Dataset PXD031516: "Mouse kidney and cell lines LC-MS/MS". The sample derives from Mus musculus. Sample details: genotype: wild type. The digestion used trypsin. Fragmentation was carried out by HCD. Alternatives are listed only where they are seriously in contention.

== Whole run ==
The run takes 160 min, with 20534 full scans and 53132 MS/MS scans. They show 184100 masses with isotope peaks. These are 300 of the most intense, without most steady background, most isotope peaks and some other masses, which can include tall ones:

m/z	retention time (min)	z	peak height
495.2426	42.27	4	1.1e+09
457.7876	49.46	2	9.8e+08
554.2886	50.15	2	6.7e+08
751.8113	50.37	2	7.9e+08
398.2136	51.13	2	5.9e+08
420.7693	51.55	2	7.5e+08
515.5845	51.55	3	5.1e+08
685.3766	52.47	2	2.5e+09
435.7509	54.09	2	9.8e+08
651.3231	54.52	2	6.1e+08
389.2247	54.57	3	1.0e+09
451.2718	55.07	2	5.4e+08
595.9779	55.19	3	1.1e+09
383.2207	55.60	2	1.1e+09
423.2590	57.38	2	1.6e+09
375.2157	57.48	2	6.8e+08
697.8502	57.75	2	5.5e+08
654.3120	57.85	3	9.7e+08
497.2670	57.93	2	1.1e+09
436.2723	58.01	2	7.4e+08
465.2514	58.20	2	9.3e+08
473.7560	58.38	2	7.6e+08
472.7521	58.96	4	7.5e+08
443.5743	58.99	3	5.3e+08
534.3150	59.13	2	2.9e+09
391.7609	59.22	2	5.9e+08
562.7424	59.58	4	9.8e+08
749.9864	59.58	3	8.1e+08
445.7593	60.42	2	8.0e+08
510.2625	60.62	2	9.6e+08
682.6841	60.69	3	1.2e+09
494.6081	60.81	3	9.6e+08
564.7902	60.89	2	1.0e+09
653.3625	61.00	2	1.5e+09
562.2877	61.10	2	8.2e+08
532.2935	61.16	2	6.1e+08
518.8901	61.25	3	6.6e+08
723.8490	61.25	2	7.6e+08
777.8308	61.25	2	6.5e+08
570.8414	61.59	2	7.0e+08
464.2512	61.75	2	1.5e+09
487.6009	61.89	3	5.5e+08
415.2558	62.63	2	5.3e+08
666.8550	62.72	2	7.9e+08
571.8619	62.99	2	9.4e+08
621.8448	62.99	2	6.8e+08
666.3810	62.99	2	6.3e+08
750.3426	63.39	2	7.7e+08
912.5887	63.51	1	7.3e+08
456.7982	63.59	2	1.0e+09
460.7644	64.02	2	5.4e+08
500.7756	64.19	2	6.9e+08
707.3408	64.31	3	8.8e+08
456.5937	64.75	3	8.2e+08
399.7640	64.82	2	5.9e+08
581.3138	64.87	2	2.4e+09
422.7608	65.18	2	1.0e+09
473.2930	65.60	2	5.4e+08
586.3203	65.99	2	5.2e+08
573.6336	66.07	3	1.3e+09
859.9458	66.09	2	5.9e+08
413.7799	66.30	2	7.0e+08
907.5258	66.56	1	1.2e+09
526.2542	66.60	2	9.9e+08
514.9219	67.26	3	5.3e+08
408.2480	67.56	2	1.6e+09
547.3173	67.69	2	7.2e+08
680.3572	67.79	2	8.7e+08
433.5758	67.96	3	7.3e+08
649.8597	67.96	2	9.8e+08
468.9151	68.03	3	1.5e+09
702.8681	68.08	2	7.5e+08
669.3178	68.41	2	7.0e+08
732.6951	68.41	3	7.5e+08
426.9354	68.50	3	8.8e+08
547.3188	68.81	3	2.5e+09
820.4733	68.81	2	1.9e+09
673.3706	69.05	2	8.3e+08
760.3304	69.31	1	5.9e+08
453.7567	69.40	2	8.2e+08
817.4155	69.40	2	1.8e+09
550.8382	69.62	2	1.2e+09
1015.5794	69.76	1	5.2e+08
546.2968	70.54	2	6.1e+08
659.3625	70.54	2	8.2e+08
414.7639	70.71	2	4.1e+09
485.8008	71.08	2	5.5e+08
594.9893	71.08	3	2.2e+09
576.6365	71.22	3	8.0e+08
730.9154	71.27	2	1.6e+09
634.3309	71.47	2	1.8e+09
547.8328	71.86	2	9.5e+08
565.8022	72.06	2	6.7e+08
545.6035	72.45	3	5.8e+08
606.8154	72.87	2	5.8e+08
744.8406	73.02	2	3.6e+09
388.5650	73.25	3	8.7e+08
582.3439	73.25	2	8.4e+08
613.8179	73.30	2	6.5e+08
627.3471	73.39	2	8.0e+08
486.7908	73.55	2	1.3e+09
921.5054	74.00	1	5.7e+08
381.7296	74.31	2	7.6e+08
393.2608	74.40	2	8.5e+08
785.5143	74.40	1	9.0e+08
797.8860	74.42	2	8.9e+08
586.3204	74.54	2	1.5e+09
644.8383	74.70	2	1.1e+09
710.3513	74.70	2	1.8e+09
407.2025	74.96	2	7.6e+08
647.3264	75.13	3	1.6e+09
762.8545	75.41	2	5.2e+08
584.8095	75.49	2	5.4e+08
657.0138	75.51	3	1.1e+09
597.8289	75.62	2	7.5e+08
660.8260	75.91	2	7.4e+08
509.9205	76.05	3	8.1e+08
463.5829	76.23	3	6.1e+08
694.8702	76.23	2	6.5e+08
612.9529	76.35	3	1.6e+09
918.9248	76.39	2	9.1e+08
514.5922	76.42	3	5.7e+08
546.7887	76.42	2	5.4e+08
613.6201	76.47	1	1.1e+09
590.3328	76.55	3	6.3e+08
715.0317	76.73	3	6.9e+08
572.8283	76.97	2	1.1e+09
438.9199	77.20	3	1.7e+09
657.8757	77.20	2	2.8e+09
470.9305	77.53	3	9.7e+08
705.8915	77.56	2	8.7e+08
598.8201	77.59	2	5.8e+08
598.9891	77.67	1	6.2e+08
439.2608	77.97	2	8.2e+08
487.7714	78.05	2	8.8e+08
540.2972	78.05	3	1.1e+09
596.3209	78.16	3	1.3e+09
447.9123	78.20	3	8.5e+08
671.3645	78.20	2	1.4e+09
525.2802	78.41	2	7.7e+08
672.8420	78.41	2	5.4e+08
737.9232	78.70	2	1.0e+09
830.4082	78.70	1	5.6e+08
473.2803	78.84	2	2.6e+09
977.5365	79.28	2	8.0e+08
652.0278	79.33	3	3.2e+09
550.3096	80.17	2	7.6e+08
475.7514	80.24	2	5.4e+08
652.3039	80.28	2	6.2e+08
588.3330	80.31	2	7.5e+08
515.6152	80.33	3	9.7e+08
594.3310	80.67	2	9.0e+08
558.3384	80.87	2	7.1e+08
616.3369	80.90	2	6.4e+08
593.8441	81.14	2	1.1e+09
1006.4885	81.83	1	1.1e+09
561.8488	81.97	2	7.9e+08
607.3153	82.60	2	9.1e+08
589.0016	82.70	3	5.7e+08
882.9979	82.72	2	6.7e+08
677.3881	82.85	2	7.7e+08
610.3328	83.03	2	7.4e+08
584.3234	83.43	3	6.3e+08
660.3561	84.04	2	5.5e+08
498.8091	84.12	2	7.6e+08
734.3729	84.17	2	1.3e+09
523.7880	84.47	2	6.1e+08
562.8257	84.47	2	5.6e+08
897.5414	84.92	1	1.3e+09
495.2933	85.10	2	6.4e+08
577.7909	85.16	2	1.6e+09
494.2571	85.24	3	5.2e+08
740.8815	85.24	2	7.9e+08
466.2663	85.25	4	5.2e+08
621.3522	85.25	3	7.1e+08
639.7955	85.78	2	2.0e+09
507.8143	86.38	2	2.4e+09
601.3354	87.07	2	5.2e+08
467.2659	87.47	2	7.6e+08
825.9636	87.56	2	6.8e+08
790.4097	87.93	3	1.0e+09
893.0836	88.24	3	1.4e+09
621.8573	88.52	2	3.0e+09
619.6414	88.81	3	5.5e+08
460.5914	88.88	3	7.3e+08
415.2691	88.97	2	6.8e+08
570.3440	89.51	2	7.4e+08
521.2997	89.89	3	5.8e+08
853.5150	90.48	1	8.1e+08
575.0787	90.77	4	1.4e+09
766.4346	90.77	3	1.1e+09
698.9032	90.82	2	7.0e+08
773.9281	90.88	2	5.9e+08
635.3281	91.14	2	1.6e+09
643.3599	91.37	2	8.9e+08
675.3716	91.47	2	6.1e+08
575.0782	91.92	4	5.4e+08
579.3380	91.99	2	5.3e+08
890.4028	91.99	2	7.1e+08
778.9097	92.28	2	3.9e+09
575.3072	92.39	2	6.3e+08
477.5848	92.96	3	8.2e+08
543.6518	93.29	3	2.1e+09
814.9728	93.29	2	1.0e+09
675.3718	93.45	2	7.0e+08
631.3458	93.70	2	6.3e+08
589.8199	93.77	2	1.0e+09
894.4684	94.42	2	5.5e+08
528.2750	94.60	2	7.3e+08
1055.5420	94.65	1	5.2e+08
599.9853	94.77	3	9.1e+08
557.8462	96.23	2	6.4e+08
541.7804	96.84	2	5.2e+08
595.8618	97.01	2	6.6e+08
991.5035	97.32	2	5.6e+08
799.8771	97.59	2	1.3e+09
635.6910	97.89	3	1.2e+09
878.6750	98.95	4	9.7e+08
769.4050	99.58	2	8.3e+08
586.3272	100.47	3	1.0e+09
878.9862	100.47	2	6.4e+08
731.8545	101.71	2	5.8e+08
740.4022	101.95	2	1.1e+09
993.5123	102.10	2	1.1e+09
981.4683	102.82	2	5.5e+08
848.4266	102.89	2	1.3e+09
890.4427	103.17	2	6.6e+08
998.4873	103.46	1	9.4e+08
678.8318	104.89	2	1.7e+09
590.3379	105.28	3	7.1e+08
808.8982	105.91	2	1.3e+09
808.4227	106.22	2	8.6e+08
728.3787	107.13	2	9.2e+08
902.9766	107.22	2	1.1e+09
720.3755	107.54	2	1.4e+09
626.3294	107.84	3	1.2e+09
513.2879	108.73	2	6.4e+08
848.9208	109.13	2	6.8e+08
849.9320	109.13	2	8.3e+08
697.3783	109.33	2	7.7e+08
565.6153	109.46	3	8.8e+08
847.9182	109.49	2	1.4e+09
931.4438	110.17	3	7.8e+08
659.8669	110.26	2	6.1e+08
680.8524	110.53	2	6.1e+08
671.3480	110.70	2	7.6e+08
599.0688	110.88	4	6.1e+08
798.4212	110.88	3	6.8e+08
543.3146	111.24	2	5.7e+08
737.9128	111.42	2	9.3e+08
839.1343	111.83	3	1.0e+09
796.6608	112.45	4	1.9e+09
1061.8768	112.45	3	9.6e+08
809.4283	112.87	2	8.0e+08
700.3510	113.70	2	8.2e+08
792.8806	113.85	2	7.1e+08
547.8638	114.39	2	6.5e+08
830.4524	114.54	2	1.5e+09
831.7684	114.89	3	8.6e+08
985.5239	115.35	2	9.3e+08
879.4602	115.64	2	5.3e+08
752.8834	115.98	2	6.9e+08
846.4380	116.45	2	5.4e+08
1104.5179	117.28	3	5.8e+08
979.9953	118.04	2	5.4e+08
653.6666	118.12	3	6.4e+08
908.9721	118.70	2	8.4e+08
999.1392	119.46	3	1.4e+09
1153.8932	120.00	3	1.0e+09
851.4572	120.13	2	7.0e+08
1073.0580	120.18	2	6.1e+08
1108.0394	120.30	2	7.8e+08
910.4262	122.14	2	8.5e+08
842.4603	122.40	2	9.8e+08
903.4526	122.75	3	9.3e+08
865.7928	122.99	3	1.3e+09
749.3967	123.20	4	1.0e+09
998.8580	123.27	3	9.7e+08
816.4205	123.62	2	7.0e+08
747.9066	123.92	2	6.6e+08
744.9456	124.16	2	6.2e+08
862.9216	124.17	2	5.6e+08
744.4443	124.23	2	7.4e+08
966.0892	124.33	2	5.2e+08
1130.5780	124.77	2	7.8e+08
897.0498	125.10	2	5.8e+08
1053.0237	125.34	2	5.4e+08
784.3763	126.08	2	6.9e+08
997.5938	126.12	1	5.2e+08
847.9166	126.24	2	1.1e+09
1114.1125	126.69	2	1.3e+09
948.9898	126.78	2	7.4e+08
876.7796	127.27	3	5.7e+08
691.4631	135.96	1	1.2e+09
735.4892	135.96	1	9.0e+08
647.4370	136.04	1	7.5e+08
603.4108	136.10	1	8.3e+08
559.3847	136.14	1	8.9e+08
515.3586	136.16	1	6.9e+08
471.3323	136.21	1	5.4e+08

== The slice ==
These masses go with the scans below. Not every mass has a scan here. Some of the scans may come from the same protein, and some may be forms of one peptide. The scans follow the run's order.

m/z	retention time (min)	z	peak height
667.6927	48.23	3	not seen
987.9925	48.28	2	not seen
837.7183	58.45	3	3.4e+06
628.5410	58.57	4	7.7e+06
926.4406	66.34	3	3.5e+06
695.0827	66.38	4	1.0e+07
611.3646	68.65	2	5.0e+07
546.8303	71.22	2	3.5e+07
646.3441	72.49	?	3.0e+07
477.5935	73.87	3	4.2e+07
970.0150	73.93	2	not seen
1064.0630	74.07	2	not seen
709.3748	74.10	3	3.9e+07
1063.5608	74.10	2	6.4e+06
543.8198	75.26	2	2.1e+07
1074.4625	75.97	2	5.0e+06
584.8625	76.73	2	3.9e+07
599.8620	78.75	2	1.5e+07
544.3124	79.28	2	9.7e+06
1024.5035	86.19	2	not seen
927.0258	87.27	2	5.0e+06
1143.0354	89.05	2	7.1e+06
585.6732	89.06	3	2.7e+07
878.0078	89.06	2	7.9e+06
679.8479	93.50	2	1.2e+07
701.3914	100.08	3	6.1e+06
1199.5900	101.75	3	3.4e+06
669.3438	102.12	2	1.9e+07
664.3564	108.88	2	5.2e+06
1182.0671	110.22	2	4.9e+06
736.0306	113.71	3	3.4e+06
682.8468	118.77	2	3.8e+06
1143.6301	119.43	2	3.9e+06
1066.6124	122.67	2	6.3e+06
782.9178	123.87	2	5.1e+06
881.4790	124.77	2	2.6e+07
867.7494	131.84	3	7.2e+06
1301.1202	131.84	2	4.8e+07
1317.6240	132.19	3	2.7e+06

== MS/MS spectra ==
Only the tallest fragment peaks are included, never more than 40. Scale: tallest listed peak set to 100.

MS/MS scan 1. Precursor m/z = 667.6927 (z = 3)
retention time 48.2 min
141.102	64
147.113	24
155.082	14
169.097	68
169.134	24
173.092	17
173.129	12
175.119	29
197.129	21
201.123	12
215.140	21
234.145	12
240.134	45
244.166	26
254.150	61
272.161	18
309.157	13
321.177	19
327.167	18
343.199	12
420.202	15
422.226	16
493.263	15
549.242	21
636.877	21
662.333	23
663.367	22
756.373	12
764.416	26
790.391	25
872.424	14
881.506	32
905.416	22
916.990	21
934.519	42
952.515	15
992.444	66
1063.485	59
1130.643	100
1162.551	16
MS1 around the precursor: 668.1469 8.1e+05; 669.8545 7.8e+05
Assignments: 147.113 -> y1; 234.145 -> y2; 321.177 -> y3; 422.226 -> y4; 493.263 -> y5; 663.367 -> y7; 764.416 -> y8; 934.519 -> y10; 1130.643 -> y12; 916.990 -> y19++; 952.515 -> y20++; 169.097 -> b2; 240.134 -> b3; 327.167 -> b4; 309.157 -> b4-H2O; 141.102 -> a2; 155.082 -> AT-H2O internal; 169.134 -> PV-CO internal; 173.092 -> AT internal; 197.129 -> PV internal; 215.140 -> LT internal; 254.150 -> PVG internal; 272.161 -> GLT internal; 343.199 -> TGLA internal
Candidate sequences:
#1 PAASSSNQKPVGLTGLATSSK (high)

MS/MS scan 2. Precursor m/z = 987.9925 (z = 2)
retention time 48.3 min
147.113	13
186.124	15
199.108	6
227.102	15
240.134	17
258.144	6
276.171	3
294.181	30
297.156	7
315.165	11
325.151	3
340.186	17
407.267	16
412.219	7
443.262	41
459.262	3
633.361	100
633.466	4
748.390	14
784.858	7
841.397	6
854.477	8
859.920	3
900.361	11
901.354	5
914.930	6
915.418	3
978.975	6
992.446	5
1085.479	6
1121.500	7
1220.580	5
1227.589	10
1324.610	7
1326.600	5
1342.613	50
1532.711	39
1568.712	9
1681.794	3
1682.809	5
Assignments: 147.113 -> y1; 294.181 -> y2; 407.267 -> y3; 633.361 -> y5; 748.390 -> y6; 992.446 -> y8; 1121.500 -> y9; 1220.580 -> y10; 1532.711 -> y13; 258.144 -> b2; 315.165 -> b3; 443.262 -> b4; 854.477 -> b8; 1227.589 -> b11; 1342.613 -> b12; 1568.712 -> b14; 784.858 -> b14++; 1681.794 -> b15; 841.397 -> b15++; 914.930 -> b16++; 276.171 -> y2-H2O; 915.418 -> y16-NH3++; 240.134 -> b2-H2O; 297.156 -> b3-H2O; 1324.610 -> b12-H2O; 978.975 -> precursor-H2O++; 186.124 -> GK internal; 199.108 -> PT internal; 227.102 -> PE internal; 340.186 -> PEL internal; 412.219 -> EGKP internal; 1682.809 -> b15 isotope
Candidate sequences:
#1 KEGKPTNVEEDDPELFK (high)

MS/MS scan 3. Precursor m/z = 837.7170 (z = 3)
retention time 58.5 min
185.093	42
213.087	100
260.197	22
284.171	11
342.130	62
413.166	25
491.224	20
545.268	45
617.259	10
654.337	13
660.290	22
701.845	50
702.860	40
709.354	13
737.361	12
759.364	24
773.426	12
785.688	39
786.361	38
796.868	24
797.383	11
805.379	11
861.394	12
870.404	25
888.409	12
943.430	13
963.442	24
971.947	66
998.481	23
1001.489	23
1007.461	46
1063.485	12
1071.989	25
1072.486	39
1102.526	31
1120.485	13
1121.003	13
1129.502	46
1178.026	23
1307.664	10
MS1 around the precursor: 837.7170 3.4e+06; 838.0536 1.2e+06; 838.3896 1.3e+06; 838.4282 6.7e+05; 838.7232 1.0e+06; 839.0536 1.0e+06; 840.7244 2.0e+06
Assignments: 284.171 -> y2; 545.268 -> y5; 660.290 -> y6; 759.364 -> y7; 888.409 -> y8; 1001.489 -> y9; 1102.526 -> y10; 805.379 -> y14++; 943.430 -> y16++; 971.947 -> y17++; 1007.461 -> y18++; 1071.989 -> y19++; 1129.502 -> y20++; 1178.026 -> y21++; 785.688 -> y21+++; 870.404 -> y8-H2O; 796.868 -> y14-NH3++; 861.394 -> y15-NH3++; 963.442 -> y17-NH3++; 1063.485 -> y19-NH3++; 1120.485 -> y20-H2O++; 185.093 -> PD-CO internal; 213.087 -> PD internal; 342.130 -> PDE internal; 413.166 -> PDEA internal; 617.259 -> PDEAGF internal; 1072.486 -> y19++ isotope
Candidate sequences:
#1 GVPDEAGFEQQNHTLEVDSSSHK (high)

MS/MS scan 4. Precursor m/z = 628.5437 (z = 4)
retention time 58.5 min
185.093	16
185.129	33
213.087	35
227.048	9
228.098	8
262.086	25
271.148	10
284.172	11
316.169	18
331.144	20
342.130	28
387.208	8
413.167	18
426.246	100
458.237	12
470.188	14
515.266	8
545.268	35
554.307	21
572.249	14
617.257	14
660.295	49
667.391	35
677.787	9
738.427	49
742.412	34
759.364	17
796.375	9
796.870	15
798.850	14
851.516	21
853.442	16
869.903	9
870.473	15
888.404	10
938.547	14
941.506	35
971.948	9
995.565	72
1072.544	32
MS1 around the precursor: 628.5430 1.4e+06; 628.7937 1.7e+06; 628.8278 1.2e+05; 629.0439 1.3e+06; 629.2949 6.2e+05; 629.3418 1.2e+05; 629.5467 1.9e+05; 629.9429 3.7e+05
Same neutral mass as scan 3, in a different charge state and at about the same time. The peaks in common include that scan's y2, y5, y6, y7, y8 and y17++.
Assignments: 284.172 -> y2; 458.237 -> y4; 545.268 -> y5; 660.295 -> y6; 759.364 -> y7; 888.404 -> y8; 869.903 -> y15++; 971.948 -> y17++; 796.375 -> y14-H2O++; 796.870 -> y14-NH3++
Candidate sequences:
#1 GVPDEAGFEQQNHTLEVDSSSHK (fairly high)

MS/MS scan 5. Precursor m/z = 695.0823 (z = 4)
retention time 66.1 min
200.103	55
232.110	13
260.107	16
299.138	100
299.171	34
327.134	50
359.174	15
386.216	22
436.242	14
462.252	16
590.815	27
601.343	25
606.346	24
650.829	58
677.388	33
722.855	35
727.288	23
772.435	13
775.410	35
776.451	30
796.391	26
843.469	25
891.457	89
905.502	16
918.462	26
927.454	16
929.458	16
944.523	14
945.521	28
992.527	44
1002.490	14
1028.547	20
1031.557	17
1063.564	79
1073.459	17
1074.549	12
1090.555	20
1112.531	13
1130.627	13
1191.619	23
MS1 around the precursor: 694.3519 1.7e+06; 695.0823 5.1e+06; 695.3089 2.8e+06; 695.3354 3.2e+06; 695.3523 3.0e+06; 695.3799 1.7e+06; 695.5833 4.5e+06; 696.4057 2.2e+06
Assignments: 386.216 -> y3; 601.343 -> y5; 775.410 -> y7; 945.521 -> y9; 1074.549 -> y10; 650.829 -> y12++; 722.855 -> y14++; 796.391 -> y15++; 1073.459 -> b11
Candidate sequences:
#1 SMKPPGGESSDLFGSPEEGISSSKPNR (fairly high)

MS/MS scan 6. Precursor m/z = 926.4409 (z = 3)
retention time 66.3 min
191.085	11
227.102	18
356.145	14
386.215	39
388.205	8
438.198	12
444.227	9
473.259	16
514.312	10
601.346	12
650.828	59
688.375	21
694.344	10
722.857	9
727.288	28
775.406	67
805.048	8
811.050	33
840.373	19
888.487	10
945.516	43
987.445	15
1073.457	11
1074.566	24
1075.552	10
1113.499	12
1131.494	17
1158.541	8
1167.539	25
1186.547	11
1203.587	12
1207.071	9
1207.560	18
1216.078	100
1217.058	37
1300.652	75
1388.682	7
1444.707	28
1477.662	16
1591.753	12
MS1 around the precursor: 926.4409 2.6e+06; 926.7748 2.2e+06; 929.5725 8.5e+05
The same neutral mass as scan 5, at another charge and at about the same time. Recurring here: scan 5's b11, y3, y5, y7, y9, y10, y12++ and y14++.
Assignments: 386.215 -> y3; 514.312 -> y4; 601.346 -> y5; 688.375 -> y6; 775.406 -> y7; 388.205 -> y7++; 888.487 -> y8; 945.516 -> y9; 473.259 -> y9++; 1074.566 -> y10; 1203.587 -> y11; 1300.652 -> y12; 650.828 -> y12++; 694.344 -> y13++; 1444.707 -> y14; 722.857 -> y14++; 1591.753 -> y15; 1167.539 -> y23++; 1216.078 -> y24++; 811.050 -> y24+++; 444.227 -> b4; 1073.457 -> b11; 1186.547 -> b12; 1477.662 -> b15; 1158.541 -> y23-H2O++; 1207.071 -> y24-H2O++; 1207.560 -> y24-NH3++; 191.085 -> a2; 227.102 -> PE internal; 356.145 -> PEE internal; 438.198 -> PPGGE internal
Candidate sequences:
#1 SMKPPGGESSDLFGSPEEGISSSKPNR (high)

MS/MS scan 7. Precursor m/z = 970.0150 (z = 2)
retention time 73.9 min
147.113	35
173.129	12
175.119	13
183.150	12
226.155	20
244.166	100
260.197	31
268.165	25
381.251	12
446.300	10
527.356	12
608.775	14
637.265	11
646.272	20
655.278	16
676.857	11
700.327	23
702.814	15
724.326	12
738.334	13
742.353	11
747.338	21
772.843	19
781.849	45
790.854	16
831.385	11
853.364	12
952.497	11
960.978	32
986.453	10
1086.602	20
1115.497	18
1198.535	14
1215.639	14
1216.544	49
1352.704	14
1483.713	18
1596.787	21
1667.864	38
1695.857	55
Assignments: 147.113 -> y1; 244.166 -> y2; 700.327 -> b6; 986.453 -> b9; 1115.497 -> b10; 1216.544 -> b11; 608.775 -> b11++; 1483.713 -> b14; 742.353 -> b14++; 1596.787 -> b15; 1695.857 -> b16; 226.155 -> y2-H2O; 1198.535 -> b11-H2O; 1667.864 -> a16; 268.165 -> PIG internal; 381.251 -> PIGL internal
Candidate sequences:
#1 RLEGEDSAQETPIGLVPK (fairly high)

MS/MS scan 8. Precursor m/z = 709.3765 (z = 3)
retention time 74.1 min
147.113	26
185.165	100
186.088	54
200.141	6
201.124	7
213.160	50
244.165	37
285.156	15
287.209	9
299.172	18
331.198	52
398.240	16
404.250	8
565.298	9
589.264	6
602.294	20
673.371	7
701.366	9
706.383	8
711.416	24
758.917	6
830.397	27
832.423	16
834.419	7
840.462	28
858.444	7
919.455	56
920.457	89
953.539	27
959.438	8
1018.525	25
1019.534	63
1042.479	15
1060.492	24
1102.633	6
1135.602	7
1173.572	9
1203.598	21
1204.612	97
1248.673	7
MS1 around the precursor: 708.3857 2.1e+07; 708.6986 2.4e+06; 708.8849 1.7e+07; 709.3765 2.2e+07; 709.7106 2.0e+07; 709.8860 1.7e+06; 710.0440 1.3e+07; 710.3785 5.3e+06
Assignments: 147.113 -> y1; 404.250 -> y4; 711.416 -> y7; 840.462 -> y8; 953.539 -> y9; 602.294 -> b6; 701.366 -> b7; 830.397 -> b8; 959.438 -> b9; 1060.492 -> b10; 1173.572 -> b11; 1042.479 -> b10-H2O
Candidate sequences:
#1 RTGETGVEETILEGHLGVTK (high)

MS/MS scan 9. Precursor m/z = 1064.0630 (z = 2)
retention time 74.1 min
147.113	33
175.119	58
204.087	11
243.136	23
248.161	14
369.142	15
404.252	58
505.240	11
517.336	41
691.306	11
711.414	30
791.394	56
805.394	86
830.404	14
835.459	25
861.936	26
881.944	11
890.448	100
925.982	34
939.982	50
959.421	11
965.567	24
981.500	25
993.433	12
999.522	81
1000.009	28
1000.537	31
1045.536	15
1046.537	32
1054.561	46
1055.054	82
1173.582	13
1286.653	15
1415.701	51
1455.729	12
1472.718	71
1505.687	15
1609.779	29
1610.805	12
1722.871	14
Assignments: 147.113 -> y1; 248.161 -> y2; 404.252 -> y4; 517.336 -> y5; 711.414 -> y7; 830.404 -> b8; 1173.582 -> b11; 1286.653 -> b12; 1415.701 -> b13; 1472.718 -> b14; 1609.779 -> b15; 805.394 -> b15++; 1722.871 -> b16; 861.936 -> b16++; 890.448 -> b17++; 939.982 -> b18++; 925.982 -> y18-H2O++; 881.944 -> b17-NH3++; 981.500 -> b19-H2O++; 1054.561 -> precursor-H2O++; 1055.054 -> precursor-NH3++; 243.136 -> LE internal
Candidate sequences:
#1 RTGETGVEETILEGHLGVTK isolated at M+1 (high)

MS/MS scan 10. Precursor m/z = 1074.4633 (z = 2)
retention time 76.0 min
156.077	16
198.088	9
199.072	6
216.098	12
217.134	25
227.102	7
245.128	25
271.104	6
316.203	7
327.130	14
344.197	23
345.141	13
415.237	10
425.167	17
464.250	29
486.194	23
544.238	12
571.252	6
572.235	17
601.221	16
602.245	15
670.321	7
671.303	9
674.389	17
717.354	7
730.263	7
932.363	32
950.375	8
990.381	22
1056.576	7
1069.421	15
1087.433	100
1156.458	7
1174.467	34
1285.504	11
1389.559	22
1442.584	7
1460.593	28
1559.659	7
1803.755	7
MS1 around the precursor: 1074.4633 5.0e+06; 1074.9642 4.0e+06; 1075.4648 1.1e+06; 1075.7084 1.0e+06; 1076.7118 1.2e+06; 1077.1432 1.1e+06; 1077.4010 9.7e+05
Assignments: 156.077 -> y1; 271.104 -> y2; 486.194 -> y5; 601.221 -> y6; 730.263 -> y7; 990.381 -> y9; 1087.433 -> y10; 1174.467 -> y11; 1389.559 -> y13; 1460.593 -> y14; 1559.659 -> y15; 216.098 -> b2; 345.141 -> b3; 1069.421 -> y10-H2O; 1156.458 -> y11-H2O; 1285.504 -> y12-NH3; 1442.584 -> y14-H2O; 198.088 -> b2-H2O; 199.072 -> b2-NH3; 327.130 -> b3-H2O; 425.167 -> b4-NH3; 571.252 -> b5-H2O; 572.235 -> b5-NH3; 670.321 -> b6-H2O; 671.303 -> b6-NH3; 217.134 -> PF-CO internal; 227.102 -> EP internal; 245.128 -> PF internal; 344.197 -> PFV internal; 415.237 -> PFVA internal; 602.245 -> PPYED internal
Candidate sequences:
#1 QSEPFVASQSPPYEDGSADH (high)

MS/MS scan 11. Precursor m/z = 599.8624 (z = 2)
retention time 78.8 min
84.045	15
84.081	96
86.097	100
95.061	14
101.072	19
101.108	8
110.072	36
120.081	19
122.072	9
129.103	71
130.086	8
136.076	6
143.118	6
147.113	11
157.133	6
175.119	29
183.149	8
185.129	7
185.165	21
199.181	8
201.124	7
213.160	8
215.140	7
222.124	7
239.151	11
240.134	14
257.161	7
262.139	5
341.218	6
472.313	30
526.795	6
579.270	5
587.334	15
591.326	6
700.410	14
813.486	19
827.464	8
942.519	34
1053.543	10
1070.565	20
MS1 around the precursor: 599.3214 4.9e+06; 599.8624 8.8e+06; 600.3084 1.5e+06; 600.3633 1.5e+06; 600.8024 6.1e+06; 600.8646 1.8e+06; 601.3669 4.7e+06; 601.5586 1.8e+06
Assignments: no ion series assigned
Candidate sequences: none found

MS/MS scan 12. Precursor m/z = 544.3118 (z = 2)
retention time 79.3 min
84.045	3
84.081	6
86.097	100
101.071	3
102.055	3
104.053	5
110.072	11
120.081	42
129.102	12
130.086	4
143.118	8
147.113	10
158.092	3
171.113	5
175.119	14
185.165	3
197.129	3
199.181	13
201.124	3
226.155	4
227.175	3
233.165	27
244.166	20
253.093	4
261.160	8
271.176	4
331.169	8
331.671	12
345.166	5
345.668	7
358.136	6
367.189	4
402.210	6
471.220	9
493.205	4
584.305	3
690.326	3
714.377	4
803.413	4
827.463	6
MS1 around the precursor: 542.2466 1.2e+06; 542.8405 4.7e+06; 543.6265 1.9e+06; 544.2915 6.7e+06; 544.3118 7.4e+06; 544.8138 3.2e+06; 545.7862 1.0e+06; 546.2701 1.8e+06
Assignments: 147.113 -> y1; 244.166 -> y2; 714.377 -> y6; 827.463 -> y7; 261.160 -> b2; 129.102 -> y1-H2O; 130.086 -> y1-NH3; 226.155 -> y2-H2O; 233.165 -> a2; 199.181 -> LL-CO internal; 227.175 -> LL internal; 358.136 -> NNE internal; 471.220 -> LNNE internal; 84.045 -> E-H2O immonium; 84.081 -> K-NH3 immonium; 86.097 -> L/I immonium; 102.055 -> E immonium; 120.081 -> F immonium
Candidate sequences:
#1 FLLNNEIPK (high)

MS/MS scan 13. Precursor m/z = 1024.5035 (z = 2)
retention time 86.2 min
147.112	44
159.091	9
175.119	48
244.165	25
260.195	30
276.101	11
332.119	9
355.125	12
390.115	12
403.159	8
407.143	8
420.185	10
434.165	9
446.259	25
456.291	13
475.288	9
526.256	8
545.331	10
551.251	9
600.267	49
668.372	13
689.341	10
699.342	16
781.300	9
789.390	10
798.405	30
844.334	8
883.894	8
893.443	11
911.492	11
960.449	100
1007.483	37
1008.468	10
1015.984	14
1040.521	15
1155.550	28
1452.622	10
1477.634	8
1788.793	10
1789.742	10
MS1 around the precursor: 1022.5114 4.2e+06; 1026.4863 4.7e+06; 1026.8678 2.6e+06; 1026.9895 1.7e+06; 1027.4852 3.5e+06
Assignments: 147.112 -> y1; 260.195 -> y2; 446.259 -> y4; 545.331 -> y5; 893.443 -> y8; 1008.468 -> y9; 600.267 -> b5; 699.342 -> b6; 798.405 -> b7; 911.492 -> b8; 1040.521 -> b9; 1155.550 -> b10; 1788.793 -> b16; 789.390 -> y7-NH3; 1015.984 -> precursor-NH3++
Candidate sequences:
#1 DRNVDVVLEDSC(cam)TVGEIK (high)

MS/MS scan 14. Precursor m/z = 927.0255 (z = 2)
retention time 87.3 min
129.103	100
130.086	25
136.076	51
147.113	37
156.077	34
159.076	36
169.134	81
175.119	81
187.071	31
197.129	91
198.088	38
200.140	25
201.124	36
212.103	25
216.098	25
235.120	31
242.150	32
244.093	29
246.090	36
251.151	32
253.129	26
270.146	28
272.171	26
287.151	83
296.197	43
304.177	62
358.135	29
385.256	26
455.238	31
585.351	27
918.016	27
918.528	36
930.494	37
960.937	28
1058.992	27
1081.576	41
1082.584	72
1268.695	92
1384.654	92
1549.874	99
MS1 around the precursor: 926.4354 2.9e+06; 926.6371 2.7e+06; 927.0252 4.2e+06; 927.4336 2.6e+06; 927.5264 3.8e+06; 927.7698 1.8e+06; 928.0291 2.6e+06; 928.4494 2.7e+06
Assignments: 175.119 -> y1; 930.494 -> y10; 1268.695 -> y13; 1549.874 -> y16; 304.177 -> b2; 585.351 -> b5; 287.151 -> b2-NH3; 455.238 -> b4-NH3; 918.016 -> precursor-H2O++
Candidate sequences:
#1 FRPALPQLPVASASAATR (low)

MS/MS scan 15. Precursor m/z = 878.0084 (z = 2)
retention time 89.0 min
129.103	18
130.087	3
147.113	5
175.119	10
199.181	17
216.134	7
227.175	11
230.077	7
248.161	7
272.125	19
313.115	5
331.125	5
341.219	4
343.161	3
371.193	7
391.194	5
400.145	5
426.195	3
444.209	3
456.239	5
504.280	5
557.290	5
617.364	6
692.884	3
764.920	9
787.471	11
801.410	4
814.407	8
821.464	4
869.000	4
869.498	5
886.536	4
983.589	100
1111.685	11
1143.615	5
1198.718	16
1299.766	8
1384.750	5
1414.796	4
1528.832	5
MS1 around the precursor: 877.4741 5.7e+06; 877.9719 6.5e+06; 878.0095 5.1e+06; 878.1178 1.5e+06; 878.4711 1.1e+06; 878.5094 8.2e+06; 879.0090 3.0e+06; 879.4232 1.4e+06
Assignments: 175.119 -> y1; 391.194 -> y3; 504.280 -> y4; 617.364 -> y5; 787.471 -> y7; 886.536 -> y8; 983.589 -> y9; 1111.685 -> y10; 1198.718 -> y11; 1299.766 -> y12; 1414.796 -> y13; 1528.832 -> y14; 764.920 -> y14++; 821.464 -> y15++; 227.175 -> b2; 341.219 -> b3; 557.290 -> b5; 199.181 -> a2; 869.000 -> precursor-H2O++; 869.498 -> precursor-NH3++; 216.134 -> SK internal; 230.077 -> ND internal; 313.115 -> NDT-H2O internal; 331.125 -> NDT internal; 343.161 -> LND internal; 444.209 -> LNDT internal
Candidate sequences:
#1 LLNDTSKPVGLLLSER (high)

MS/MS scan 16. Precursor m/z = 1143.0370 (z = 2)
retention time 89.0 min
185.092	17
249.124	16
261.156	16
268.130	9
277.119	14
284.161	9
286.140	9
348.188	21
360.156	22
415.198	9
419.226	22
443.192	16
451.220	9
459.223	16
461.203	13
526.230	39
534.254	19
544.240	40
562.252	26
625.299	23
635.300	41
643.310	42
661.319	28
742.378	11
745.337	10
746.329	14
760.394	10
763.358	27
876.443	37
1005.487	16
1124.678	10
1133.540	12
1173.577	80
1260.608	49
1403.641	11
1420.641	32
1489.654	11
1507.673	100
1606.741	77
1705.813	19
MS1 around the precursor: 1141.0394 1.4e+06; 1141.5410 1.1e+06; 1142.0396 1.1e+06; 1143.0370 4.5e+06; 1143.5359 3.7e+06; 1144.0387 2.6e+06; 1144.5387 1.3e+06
Assignments: 261.156 -> y3; 348.188 -> y4; 419.226 -> y5; 534.254 -> y6; 635.300 -> y7; 763.358 -> y8; 876.443 -> y9; 1005.487 -> y10; 1173.577 -> y12; 1260.608 -> y13; 1420.641 -> y14; 1507.673 -> y15; 1606.741 -> y16; 1705.813 -> y17; 277.119 -> b2; 746.329 -> y8-NH3; 1489.654 -> y15-H2O; 360.156 -> b3-H2O; 461.203 -> b4-H2O; 562.252 -> b5-H2O; 661.319 -> b6-H2O; 760.394 -> b7-H2O; 249.124 -> a2; 185.092 -> SP internal; 451.220 -> FTTT internal
Candidate sequences:
#1 EFTTTVVSC(cam)SPAELQTDASGGK (high)

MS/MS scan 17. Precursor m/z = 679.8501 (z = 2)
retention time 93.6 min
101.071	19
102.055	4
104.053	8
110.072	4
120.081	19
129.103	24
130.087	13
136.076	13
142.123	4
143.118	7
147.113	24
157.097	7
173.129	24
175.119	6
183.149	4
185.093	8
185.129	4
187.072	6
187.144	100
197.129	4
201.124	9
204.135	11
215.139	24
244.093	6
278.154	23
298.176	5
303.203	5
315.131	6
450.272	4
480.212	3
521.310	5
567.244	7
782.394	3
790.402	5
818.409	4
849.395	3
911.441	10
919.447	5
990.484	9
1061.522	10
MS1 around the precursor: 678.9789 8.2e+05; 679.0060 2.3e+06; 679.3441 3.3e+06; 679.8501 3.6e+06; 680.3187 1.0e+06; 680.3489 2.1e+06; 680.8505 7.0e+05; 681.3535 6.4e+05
Assignments: 175.119 -> y1; 790.402 -> y6; 919.447 -> y7; 990.484 -> y8; 1061.522 -> y9; 185.093 -> b2; 298.176 -> b3; 157.097 -> a2; 101.071 -> Q immonium; 102.055 -> E immonium; 104.053 -> M immonium
Candidate sequences:
#1 SPLAAEMQWAVR (fairly high)

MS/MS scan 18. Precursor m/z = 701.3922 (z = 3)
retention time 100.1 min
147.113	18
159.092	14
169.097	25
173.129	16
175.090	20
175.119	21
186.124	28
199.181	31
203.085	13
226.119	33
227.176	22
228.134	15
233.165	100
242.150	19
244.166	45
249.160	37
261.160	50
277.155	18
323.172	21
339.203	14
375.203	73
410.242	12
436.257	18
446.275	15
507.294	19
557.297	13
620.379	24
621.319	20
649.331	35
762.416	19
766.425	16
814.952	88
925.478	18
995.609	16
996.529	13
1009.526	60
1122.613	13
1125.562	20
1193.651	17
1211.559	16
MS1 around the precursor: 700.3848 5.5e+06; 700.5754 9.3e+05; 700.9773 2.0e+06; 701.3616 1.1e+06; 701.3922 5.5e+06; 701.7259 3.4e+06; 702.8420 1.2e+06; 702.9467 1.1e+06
Assignments: 147.113 -> y1; 1009.526 -> y8; 1122.613 -> y9; 1193.651 -> y10; 766.425 -> y13++; 814.952 -> y14++; 261.160 -> b2; 375.203 -> b3; 233.165 -> a2; 226.119 -> PQ internal; 228.134 -> IN internal; 242.150 -> QI internal; 323.172 -> PPQ internal; 339.203 -> PQI internal; 410.242 -> PQIA internal; 436.257 -> PPQI internal; 507.294 -> PPQIA internal; 620.379 -> PPQIAL internal
Candidate sequences:
#1 FINVPPQIALPMHQQLQK (fairly high)

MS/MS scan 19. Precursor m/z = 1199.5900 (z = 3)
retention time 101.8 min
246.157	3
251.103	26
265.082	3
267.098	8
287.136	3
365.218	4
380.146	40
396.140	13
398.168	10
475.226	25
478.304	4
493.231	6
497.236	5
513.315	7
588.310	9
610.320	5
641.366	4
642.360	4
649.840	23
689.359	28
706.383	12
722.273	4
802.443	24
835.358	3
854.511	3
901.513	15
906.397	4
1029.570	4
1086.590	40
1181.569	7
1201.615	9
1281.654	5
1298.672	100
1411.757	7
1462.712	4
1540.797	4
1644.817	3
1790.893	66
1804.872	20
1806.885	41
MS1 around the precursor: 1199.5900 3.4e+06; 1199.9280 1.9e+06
Assignments: 513.315 -> y4; 642.360 -> y5; 854.511 -> y7; 1644.817 -> b14; 1806.885 -> y17-NH3; 1181.569 -> y23-H2O++
Candidate sequences:
#1 TTTWTRPIMQLAEDGASGSATNSNNHLVEPQIR isolated at M+1 (low)
#2 TTTWTRPIMQLAEDGASGSATNSN(deam)NHLVEPQIR (very low)
#3 TTTWTRPIMQLAEDGASGSATNSNN(deam)HLVEPQIR (very low)
#4 TTTWTRPIMQLAEDGASGSATN(deam)SNNHLVEPQIR (very low)

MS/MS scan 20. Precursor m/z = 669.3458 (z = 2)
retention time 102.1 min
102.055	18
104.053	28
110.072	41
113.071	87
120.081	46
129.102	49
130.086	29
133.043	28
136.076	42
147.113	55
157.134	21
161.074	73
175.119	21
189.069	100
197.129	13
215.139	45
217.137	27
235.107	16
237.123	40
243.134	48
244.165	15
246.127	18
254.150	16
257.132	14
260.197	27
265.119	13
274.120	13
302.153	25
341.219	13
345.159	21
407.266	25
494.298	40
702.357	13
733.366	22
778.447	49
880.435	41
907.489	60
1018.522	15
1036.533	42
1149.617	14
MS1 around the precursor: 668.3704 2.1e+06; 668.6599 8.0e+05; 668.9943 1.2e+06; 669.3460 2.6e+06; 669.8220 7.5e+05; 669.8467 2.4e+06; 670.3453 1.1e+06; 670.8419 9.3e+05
Assignments: 147.113 -> y1; 260.197 -> y2; 407.266 -> y3; 494.298 -> y4; 778.447 -> y7; 907.489 -> y8; 1036.533 -> y9; 1149.617 -> y10; 189.069 -> b2; 302.153 -> b3; 129.102 -> y1-H2O; 130.086 -> y1-NH3; 1018.522 -> y9-H2O; 161.074 -> a2; 215.139 -> LE-CO internal; 235.107 -> SF internal; 243.134 -> LE internal; 102.055 -> E immonium; 104.053 -> M immonium; 120.081 -> F immonium
Candidate sequences:
#1 GMLEEGNLSFLK (high)

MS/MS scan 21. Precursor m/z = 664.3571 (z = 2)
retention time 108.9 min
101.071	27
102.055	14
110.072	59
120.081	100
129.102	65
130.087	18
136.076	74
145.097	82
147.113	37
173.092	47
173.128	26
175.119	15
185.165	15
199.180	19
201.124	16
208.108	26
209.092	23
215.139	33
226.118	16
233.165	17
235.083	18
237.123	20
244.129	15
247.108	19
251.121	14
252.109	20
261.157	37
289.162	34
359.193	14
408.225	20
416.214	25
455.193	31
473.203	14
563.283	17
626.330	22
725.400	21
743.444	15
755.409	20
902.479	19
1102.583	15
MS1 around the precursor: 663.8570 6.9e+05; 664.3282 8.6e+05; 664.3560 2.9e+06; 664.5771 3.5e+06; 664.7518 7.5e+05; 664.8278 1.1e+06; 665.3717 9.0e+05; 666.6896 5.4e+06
Assignments: 147.113 -> y1; 261.157 -> y2; 408.225 -> y3; 626.330 -> y5; 725.400 -> y6; 1102.583 -> y9; 226.118 -> b2; 129.102 -> y1-H2O; 130.087 -> y1-NH3; 244.129 -> y2-NH3; 208.108 -> b2-H2O; 209.092 -> b2-NH3; 473.203 -> b4-NH3; 755.409 -> b7-H2O; 902.479 -> b8-H2O; 101.071 -> a1; 215.139 -> TL internal; 120.081 -> F immonium; 136.076 -> Y immonium
Candidate sequences:
#1 QPYTLVAFFNK (high)

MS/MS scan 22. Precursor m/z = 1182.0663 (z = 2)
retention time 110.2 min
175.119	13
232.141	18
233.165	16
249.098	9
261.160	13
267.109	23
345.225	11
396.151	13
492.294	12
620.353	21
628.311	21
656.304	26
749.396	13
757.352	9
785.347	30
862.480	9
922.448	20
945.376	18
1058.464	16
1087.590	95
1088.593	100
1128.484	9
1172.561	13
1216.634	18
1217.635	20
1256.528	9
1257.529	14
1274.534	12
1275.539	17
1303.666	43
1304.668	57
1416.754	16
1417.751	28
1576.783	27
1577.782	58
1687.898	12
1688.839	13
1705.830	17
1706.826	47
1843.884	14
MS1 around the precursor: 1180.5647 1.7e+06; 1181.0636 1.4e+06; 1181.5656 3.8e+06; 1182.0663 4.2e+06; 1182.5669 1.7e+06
Assignments: 175.119 -> y1; 232.141 -> y2; 345.225 -> y3; 492.294 -> y4; 620.353 -> y5; 749.396 -> y6; 862.480 -> y7; 1087.590 -> y9; 1216.634 -> y10; 1303.666 -> y11; 1416.754 -> y12; 1576.783 -> y13; 1705.830 -> y14; 261.160 -> b2; 656.304 -> b5; 785.347 -> b6; 945.376 -> b7; 1058.464 -> b8; 1274.534 -> b10; 1256.528 -> b10-H2O; 233.165 -> a2; 628.311 -> a5; 757.352 -> a6; 1172.561 -> precursor-NH3++; 249.098 -> EH-H2O internal; 267.109 -> EH internal; 396.151 -> EEH internal; 1088.593 -> y9 isotope; 1217.635 -> y10 isotope; 1257.529 -> b10-H2O isotope; 1275.539 -> b10 isotope; 1304.668 -> y11 isotope; 1417.751 -> y12 isotope; 1577.782 -> y13 isotope; 1706.826 -> y14 isotope
Candidate sequences:
#1 FLEEHEC(cam)LSEPQLEQFLGR isolated at M+2 (high)

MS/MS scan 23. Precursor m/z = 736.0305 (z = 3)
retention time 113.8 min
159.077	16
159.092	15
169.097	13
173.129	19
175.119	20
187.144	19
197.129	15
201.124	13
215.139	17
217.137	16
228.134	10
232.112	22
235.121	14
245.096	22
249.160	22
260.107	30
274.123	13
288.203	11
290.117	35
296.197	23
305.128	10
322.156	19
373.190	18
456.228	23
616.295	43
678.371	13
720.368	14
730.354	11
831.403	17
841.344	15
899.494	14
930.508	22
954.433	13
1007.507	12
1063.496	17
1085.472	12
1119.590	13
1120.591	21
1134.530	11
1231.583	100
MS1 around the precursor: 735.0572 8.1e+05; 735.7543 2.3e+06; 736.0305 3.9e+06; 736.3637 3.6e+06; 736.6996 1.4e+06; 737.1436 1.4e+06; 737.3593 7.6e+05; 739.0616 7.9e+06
Assignments: 730.354 -> y6; 831.403 -> y7; 1063.496 -> y9; 1134.530 -> y10; 1231.583 -> y11; 616.295 -> y11++; 159.077 -> b2; 290.117 -> b3; 373.190 -> LC(cam)V internal
Candidate sequences:
#1 SAMLC(cam)VLTVPATMTSHDLMK (fairly high)

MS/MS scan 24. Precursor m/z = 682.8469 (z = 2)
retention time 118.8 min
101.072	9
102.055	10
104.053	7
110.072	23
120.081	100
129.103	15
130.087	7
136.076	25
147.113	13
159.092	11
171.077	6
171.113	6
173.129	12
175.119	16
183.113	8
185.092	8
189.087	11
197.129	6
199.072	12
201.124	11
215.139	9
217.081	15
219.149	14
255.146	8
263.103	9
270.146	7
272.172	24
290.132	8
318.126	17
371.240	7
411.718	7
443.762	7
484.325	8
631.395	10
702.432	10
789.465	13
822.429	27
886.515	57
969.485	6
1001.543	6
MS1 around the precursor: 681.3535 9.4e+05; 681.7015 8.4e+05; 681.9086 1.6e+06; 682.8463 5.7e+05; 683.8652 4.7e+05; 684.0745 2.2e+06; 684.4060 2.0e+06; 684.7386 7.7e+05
Assignments: 175.119 -> y1; 272.172 -> y2; 371.240 -> y3; 484.325 -> y4; 631.395 -> y5; 702.432 -> y6; 789.465 -> y7; 886.515 -> y8; 443.762 -> y8++; 1001.543 -> y9; 217.081 -> b2; 255.146 -> y2-NH3; 199.072 -> b2-H2O; 102.055 -> a1; 189.087 -> a2; 185.092 -> PS internal; 197.129 -> VP internal; 263.103 -> FD internal; 120.081 -> F immonium
Candidate sequences:
#1 ESFDPSAFLVPR (high)

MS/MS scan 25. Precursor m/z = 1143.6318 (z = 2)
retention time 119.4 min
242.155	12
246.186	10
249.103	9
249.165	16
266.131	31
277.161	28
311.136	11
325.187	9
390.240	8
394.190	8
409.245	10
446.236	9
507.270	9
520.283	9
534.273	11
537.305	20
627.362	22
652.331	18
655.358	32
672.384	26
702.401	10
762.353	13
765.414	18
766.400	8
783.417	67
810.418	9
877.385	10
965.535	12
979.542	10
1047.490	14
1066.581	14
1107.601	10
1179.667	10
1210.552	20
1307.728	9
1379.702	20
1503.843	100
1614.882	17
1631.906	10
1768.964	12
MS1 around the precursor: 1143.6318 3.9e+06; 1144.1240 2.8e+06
Assignments: 409.245 -> y3; 537.305 -> y4; 652.331 -> y5; 765.414 -> y6; 965.535 -> y8; 1066.581 -> y9; 1179.667 -> y10; 1307.728 -> y11; 1503.843 -> y13; 1631.906 -> y14; 1768.964 -> y15; 390.240 -> b3; 655.358 -> b5; 783.417 -> b6; 979.542 -> b8; 1107.601 -> b9; 520.283 -> y4-NH3; 1614.882 -> y14-NH3; 627.362 -> a5; 325.187 -> QPV internal; 507.270 -> LQHQ internal
Candidate sequences:
#1 YLLQHQPVQLTSLLDQYVK (high)

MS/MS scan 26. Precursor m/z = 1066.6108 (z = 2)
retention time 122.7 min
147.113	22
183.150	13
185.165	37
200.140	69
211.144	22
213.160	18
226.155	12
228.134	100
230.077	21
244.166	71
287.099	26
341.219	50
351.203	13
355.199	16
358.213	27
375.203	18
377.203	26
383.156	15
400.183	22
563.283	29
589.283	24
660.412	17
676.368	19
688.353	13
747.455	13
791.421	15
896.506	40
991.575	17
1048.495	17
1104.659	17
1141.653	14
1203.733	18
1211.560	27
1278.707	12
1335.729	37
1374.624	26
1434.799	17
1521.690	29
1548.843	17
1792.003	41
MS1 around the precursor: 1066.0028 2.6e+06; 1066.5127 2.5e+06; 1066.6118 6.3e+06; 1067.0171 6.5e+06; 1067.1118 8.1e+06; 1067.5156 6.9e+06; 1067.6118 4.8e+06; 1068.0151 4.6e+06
Assignments: 147.113 -> y1; 244.166 -> y2; 589.283 -> y5; 688.353 -> y6; 1141.653 -> y10; 1278.707 -> y11; 1335.729 -> y12; 1434.799 -> y13; 1792.003 -> y16; 896.506 -> y16++; 228.134 -> b2; 341.219 -> b3; 991.575 -> b9; 226.155 -> y2-H2O; 355.199 -> y3-H2O; 200.140 -> a2; 183.150 -> LP-CO internal; 185.165 -> LV-CO internal; 211.144 -> LP internal; 213.160 -> LV internal; 358.213 -> PLF internal
Candidate sequences:
#1 NLLPLFVGHNLLLVSEEPK (high)

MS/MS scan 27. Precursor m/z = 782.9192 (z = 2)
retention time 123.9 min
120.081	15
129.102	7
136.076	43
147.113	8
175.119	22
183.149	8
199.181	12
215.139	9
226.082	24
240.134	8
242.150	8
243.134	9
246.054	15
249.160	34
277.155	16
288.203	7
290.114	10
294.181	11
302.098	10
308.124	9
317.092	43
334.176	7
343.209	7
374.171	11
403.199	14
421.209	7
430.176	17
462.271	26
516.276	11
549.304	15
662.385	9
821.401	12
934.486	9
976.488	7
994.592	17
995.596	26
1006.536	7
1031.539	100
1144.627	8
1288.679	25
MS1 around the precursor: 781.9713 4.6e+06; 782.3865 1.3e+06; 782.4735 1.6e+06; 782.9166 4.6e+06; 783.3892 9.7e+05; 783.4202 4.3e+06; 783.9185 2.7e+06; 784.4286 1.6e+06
Assignments: 175.119 -> y1; 821.401 -> y6; 934.486 -> y7; 1031.539 -> y8; 516.276 -> y8++; 1144.627 -> y9; 1288.679 -> y11; 277.155 -> b2; 334.176 -> b3; 421.209 -> b4; 403.199 -> b4-H2O; 249.160 -> a2; 215.139 -> LE-CO internal; 243.134 -> LE internal; 290.114 -> YGS-H2O internal; 308.124 -> YGS internal; 136.076 -> Y immonium
Candidate sequences:
#1 LYGSLPLC(cam)MLLER (high)

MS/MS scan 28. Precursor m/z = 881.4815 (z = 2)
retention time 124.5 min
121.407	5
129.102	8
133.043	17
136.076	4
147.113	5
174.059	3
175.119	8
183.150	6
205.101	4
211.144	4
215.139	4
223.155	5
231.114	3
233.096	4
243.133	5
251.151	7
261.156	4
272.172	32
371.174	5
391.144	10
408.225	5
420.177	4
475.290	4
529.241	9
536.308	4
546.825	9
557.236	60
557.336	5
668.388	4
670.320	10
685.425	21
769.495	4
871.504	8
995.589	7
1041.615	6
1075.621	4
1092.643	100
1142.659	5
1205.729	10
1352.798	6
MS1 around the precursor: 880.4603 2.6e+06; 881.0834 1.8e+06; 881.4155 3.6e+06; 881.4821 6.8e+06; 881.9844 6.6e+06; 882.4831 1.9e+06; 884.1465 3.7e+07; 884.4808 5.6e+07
Assignments: 175.119 -> y1; 557.336 -> y5; 769.495 -> y7; 995.589 -> y9; 1092.643 -> y10; 546.825 -> y10++; 1205.729 -> y11; 420.177 -> b3; 557.236 -> b4; 670.320 -> b5; 1075.621 -> y10-NH3; 529.241 -> a4; 183.150 -> LP-CO internal; 211.144 -> LP internal; 215.139 -> TL internal; 223.155 -> LH-CO internal; 243.133 -> EI internal; 251.151 -> LH internal; 536.308 -> PPEIV internal; 136.076 -> Y immonium
Candidate sequences:
#1 (fo)-DYLHLPPEIVPATLR (medium)

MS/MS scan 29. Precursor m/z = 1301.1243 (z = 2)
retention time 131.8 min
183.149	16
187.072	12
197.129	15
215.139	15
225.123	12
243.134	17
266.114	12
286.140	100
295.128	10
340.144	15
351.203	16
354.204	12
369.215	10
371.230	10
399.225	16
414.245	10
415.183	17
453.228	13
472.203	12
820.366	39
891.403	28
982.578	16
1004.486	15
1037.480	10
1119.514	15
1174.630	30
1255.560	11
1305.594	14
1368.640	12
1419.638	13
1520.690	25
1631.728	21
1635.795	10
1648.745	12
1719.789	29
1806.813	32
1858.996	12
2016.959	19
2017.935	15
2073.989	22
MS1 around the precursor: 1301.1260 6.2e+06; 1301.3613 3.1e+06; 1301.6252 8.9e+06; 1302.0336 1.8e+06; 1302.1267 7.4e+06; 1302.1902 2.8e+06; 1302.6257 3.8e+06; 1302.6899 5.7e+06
Assignments: 295.128 -> y2; 820.366 -> y7; 891.403 -> y8; 1004.486 -> y9; 1119.514 -> y10; 1305.594 -> y11; 1419.638 -> y12; 1520.690 -> y13; 1648.745 -> y14; 1719.789 -> y15; 1806.813 -> y16; 2016.959 -> y18; 2073.989 -> y19; 1037.480 -> y19++; 286.140 -> b3; 399.225 -> b4; 1631.728 -> y14-NH3; 371.230 -> a4; 187.072 -> EG internal; 215.139 -> EI-CO internal; 225.123 -> EI-H2O internal; 243.134 -> EI internal; 340.144 -> AHM internal; 369.215 -> PLSA internal; 453.228 -> IAHM internal
Candidate sequences:
#1 GVEIEGPLSAQTNWDIAHMISGFE (high)

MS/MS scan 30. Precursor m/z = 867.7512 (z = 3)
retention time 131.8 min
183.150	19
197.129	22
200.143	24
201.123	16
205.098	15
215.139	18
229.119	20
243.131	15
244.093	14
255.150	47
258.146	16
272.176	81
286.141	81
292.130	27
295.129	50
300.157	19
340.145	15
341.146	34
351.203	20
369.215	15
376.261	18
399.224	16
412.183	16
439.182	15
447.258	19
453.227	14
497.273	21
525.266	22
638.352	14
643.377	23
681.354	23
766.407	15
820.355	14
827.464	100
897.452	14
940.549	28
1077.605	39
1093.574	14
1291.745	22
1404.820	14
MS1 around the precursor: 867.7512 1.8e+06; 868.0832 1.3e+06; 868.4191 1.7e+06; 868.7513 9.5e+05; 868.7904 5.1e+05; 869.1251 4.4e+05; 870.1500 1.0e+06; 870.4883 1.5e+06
The same neutral mass as scan 29, in a different charge state and at about the same time. Shared peaks include scan 29's b3, b4, y2 and y7.
Assignments: 295.129 -> y2; 439.182 -> y4; 820.355 -> y7; 286.141 -> b3; 399.224 -> b4; 258.146 -> a3
Candidate sequences:
#1 GVEIEGPLSAQTNWDIAHMISGFE (low)
Another precursor seems to contribute: WLPAGDALLQMITIHLPSPVTAQK, 3+, precursor 867.48. Ions: 447.258 -> y4; 643.377 -> y6; 827.464 -> y8; 940.549 -> y9; 1077.605 -> y10; 1291.745 -> y12; 1404.820 -> y13

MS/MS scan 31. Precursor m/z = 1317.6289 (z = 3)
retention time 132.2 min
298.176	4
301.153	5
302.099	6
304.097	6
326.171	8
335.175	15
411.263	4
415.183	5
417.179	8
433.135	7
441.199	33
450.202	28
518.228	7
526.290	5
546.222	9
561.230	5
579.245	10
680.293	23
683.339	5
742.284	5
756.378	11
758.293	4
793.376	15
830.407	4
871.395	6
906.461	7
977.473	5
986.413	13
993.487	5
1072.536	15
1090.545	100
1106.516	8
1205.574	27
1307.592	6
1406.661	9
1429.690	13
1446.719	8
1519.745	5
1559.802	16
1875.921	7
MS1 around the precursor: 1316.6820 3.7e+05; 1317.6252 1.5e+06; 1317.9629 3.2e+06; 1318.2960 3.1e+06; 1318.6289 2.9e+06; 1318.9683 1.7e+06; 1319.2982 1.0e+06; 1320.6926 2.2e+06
Assignments: 335.175 -> y3; 450.202 -> y4; 579.245 -> y5; 680.293 -> y6; 793.376 -> y7; 906.461 -> y8; 993.487 -> y9; 1090.545 -> y10; 1205.574 -> y11; 1446.719 -> y13; 1559.802 -> y14; 417.179 -> b4; 546.222 -> b5; 871.395 -> b8; 986.413 -> b9; 561.230 -> y5-H2O; 1072.536 -> y10-H2O; 1429.690 -> y13-NH3; 518.228 -> a5; 298.176 -> PSL internal; 301.153 -> SNV internal; 302.099 -> GDE internal; 304.097 -> MGD internal; 326.171 -> PDL internal; 411.263 -> PSLL internal; 441.199 -> PDLD internal; 683.339 -> PDINKD internal
Candidate sequences:
#1 LMGDEPDLDPDINKDFFESNVLQLDPSLLTEN(deam)GMK (fairly high)

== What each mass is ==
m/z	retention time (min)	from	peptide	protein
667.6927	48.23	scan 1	PAASSSNQKPVGLTGLATSSK	Ints12
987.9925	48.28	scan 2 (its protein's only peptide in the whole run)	KEGKPTNVEEDDPELFK	Dnajc8 (rests on one peptide)
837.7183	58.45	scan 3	GVPDEAGFEQQNHTLEVDSSSHK	Casp8
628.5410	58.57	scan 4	GVPDEAGFEQQNHTLEVDSSSHK	Casp8
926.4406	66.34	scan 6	SMKPPGGESSDLFGSPEEGISSSKPNR	Jpt2
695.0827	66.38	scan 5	SMKPPGGESSDLFGSPEEGISSSKPNR	Jpt2
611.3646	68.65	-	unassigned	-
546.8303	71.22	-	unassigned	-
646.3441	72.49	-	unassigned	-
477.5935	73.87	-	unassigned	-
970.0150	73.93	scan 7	RLEGEDSAQETPIGLVPK	Pck2
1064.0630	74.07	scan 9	RTGETGVEETILEGHLGVTK isolated at M+1	Usp9x
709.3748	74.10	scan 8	RTGETGVEETILEGHLGVTK	Usp9x
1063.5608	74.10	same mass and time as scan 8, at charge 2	RTGETGVEETILEGHLGVTK	Usp9x
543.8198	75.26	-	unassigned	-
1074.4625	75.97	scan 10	QSEPFVASQSPPYEDGSADH	Kcnk1
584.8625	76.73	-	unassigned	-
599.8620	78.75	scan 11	unassigned	-
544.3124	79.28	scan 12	FLLNNEIPK	Casp8
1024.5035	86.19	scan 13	DRNVDVVLEDSC(cam)TVGEIK	Faf1
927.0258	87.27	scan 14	FRPALPQLPVASASAATR (uncertain)	Tprn, if the peptide is right
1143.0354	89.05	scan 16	EFTTTVVSC(cam)SPAELQTDASGGK	Aarsd1
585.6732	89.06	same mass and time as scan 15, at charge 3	LLNDTSKPVGLLLSER	Bccip
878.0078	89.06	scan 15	LLNDTSKPVGLLLSER	Bccip
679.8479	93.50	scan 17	SPLAAEMQWAVR	Tprn
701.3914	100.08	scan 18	FINVPPQIALPMHQQLQK	Bccip
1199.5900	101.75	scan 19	TTTWTRPIMQLAEDGASGSATNSNNHLVEPQIR isolated at M+1 (only a guess)	Nedd4l, if the peptide is right
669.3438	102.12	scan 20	GMLEEGNLSFLK	Casp8
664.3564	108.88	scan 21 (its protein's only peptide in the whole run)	QPYTLVAFFNK	Blnk (rests on one peptide)
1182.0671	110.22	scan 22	FLEEHEC(cam)LSEPQLEQFLGR isolated at M+2	Kcnk1
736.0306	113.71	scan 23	SAMLC(cam)VLTVPATMTSHDLMK	Brap
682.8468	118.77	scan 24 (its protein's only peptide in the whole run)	ESFDPSAFLVPR	Usp32 (rests on one peptide)
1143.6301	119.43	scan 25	YLLQHQPVQLTSLLDQYVK	Mrpl10
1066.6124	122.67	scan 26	NLLPLFVGHNLLLVSEEPK	Mrpl10
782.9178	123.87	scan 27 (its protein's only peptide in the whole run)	LYGSLPLC(cam)MLLER	Rce1 (rests on one peptide)
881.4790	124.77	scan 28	(fo)-DYLHLPPEIVPATLR (uncertain)	Rps10, if the peptide is right
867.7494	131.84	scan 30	GVEIEGPLSAQTNWDIAHMISGFE (uncertain)	Psmb4, if the peptide is right
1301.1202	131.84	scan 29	GVEIEGPLSAQTNWDIAHMISGFE	Psmb4
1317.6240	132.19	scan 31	LMGDEPDLDPDINKDFFESNVLQLDPSLLTEN(deam)GMK	Usp9x

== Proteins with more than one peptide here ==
- Scans 3, 4, 12 and 20: 3 peptides of Caspase-8 (Casp8, O89110). These scans cover residues 52-63, 122-130 and 370-392 of its 480 residues.
- Scans 8, 9 and 31: 2 peptides of Ubiquitin carboxyl-terminal hydrolase 9X (Usp9x, P70398). These scans cover residues 704-738 and 1416-1435 of its 2559 residues.
- Scans 10 and 22: 2 peptides of Potassium channel subfamily K member 1 (Kcnk1, O08581). These scans cover residues 63-81 and 317-336 of its 336 residues.
- Scans 15 and 18: 2 peptides of BRCA2 and CDKN1A-interacting protein (Bccip, Q9CWI3). These scans cover residues 170-203 of its 316 residues.
- Scans 25 and 26: 2 peptides of Large ribosomal subunit protein uL10m (Mrpl10, Q3TBW2). These scans cover residues 142-160 and 220-238 of its 262 residues.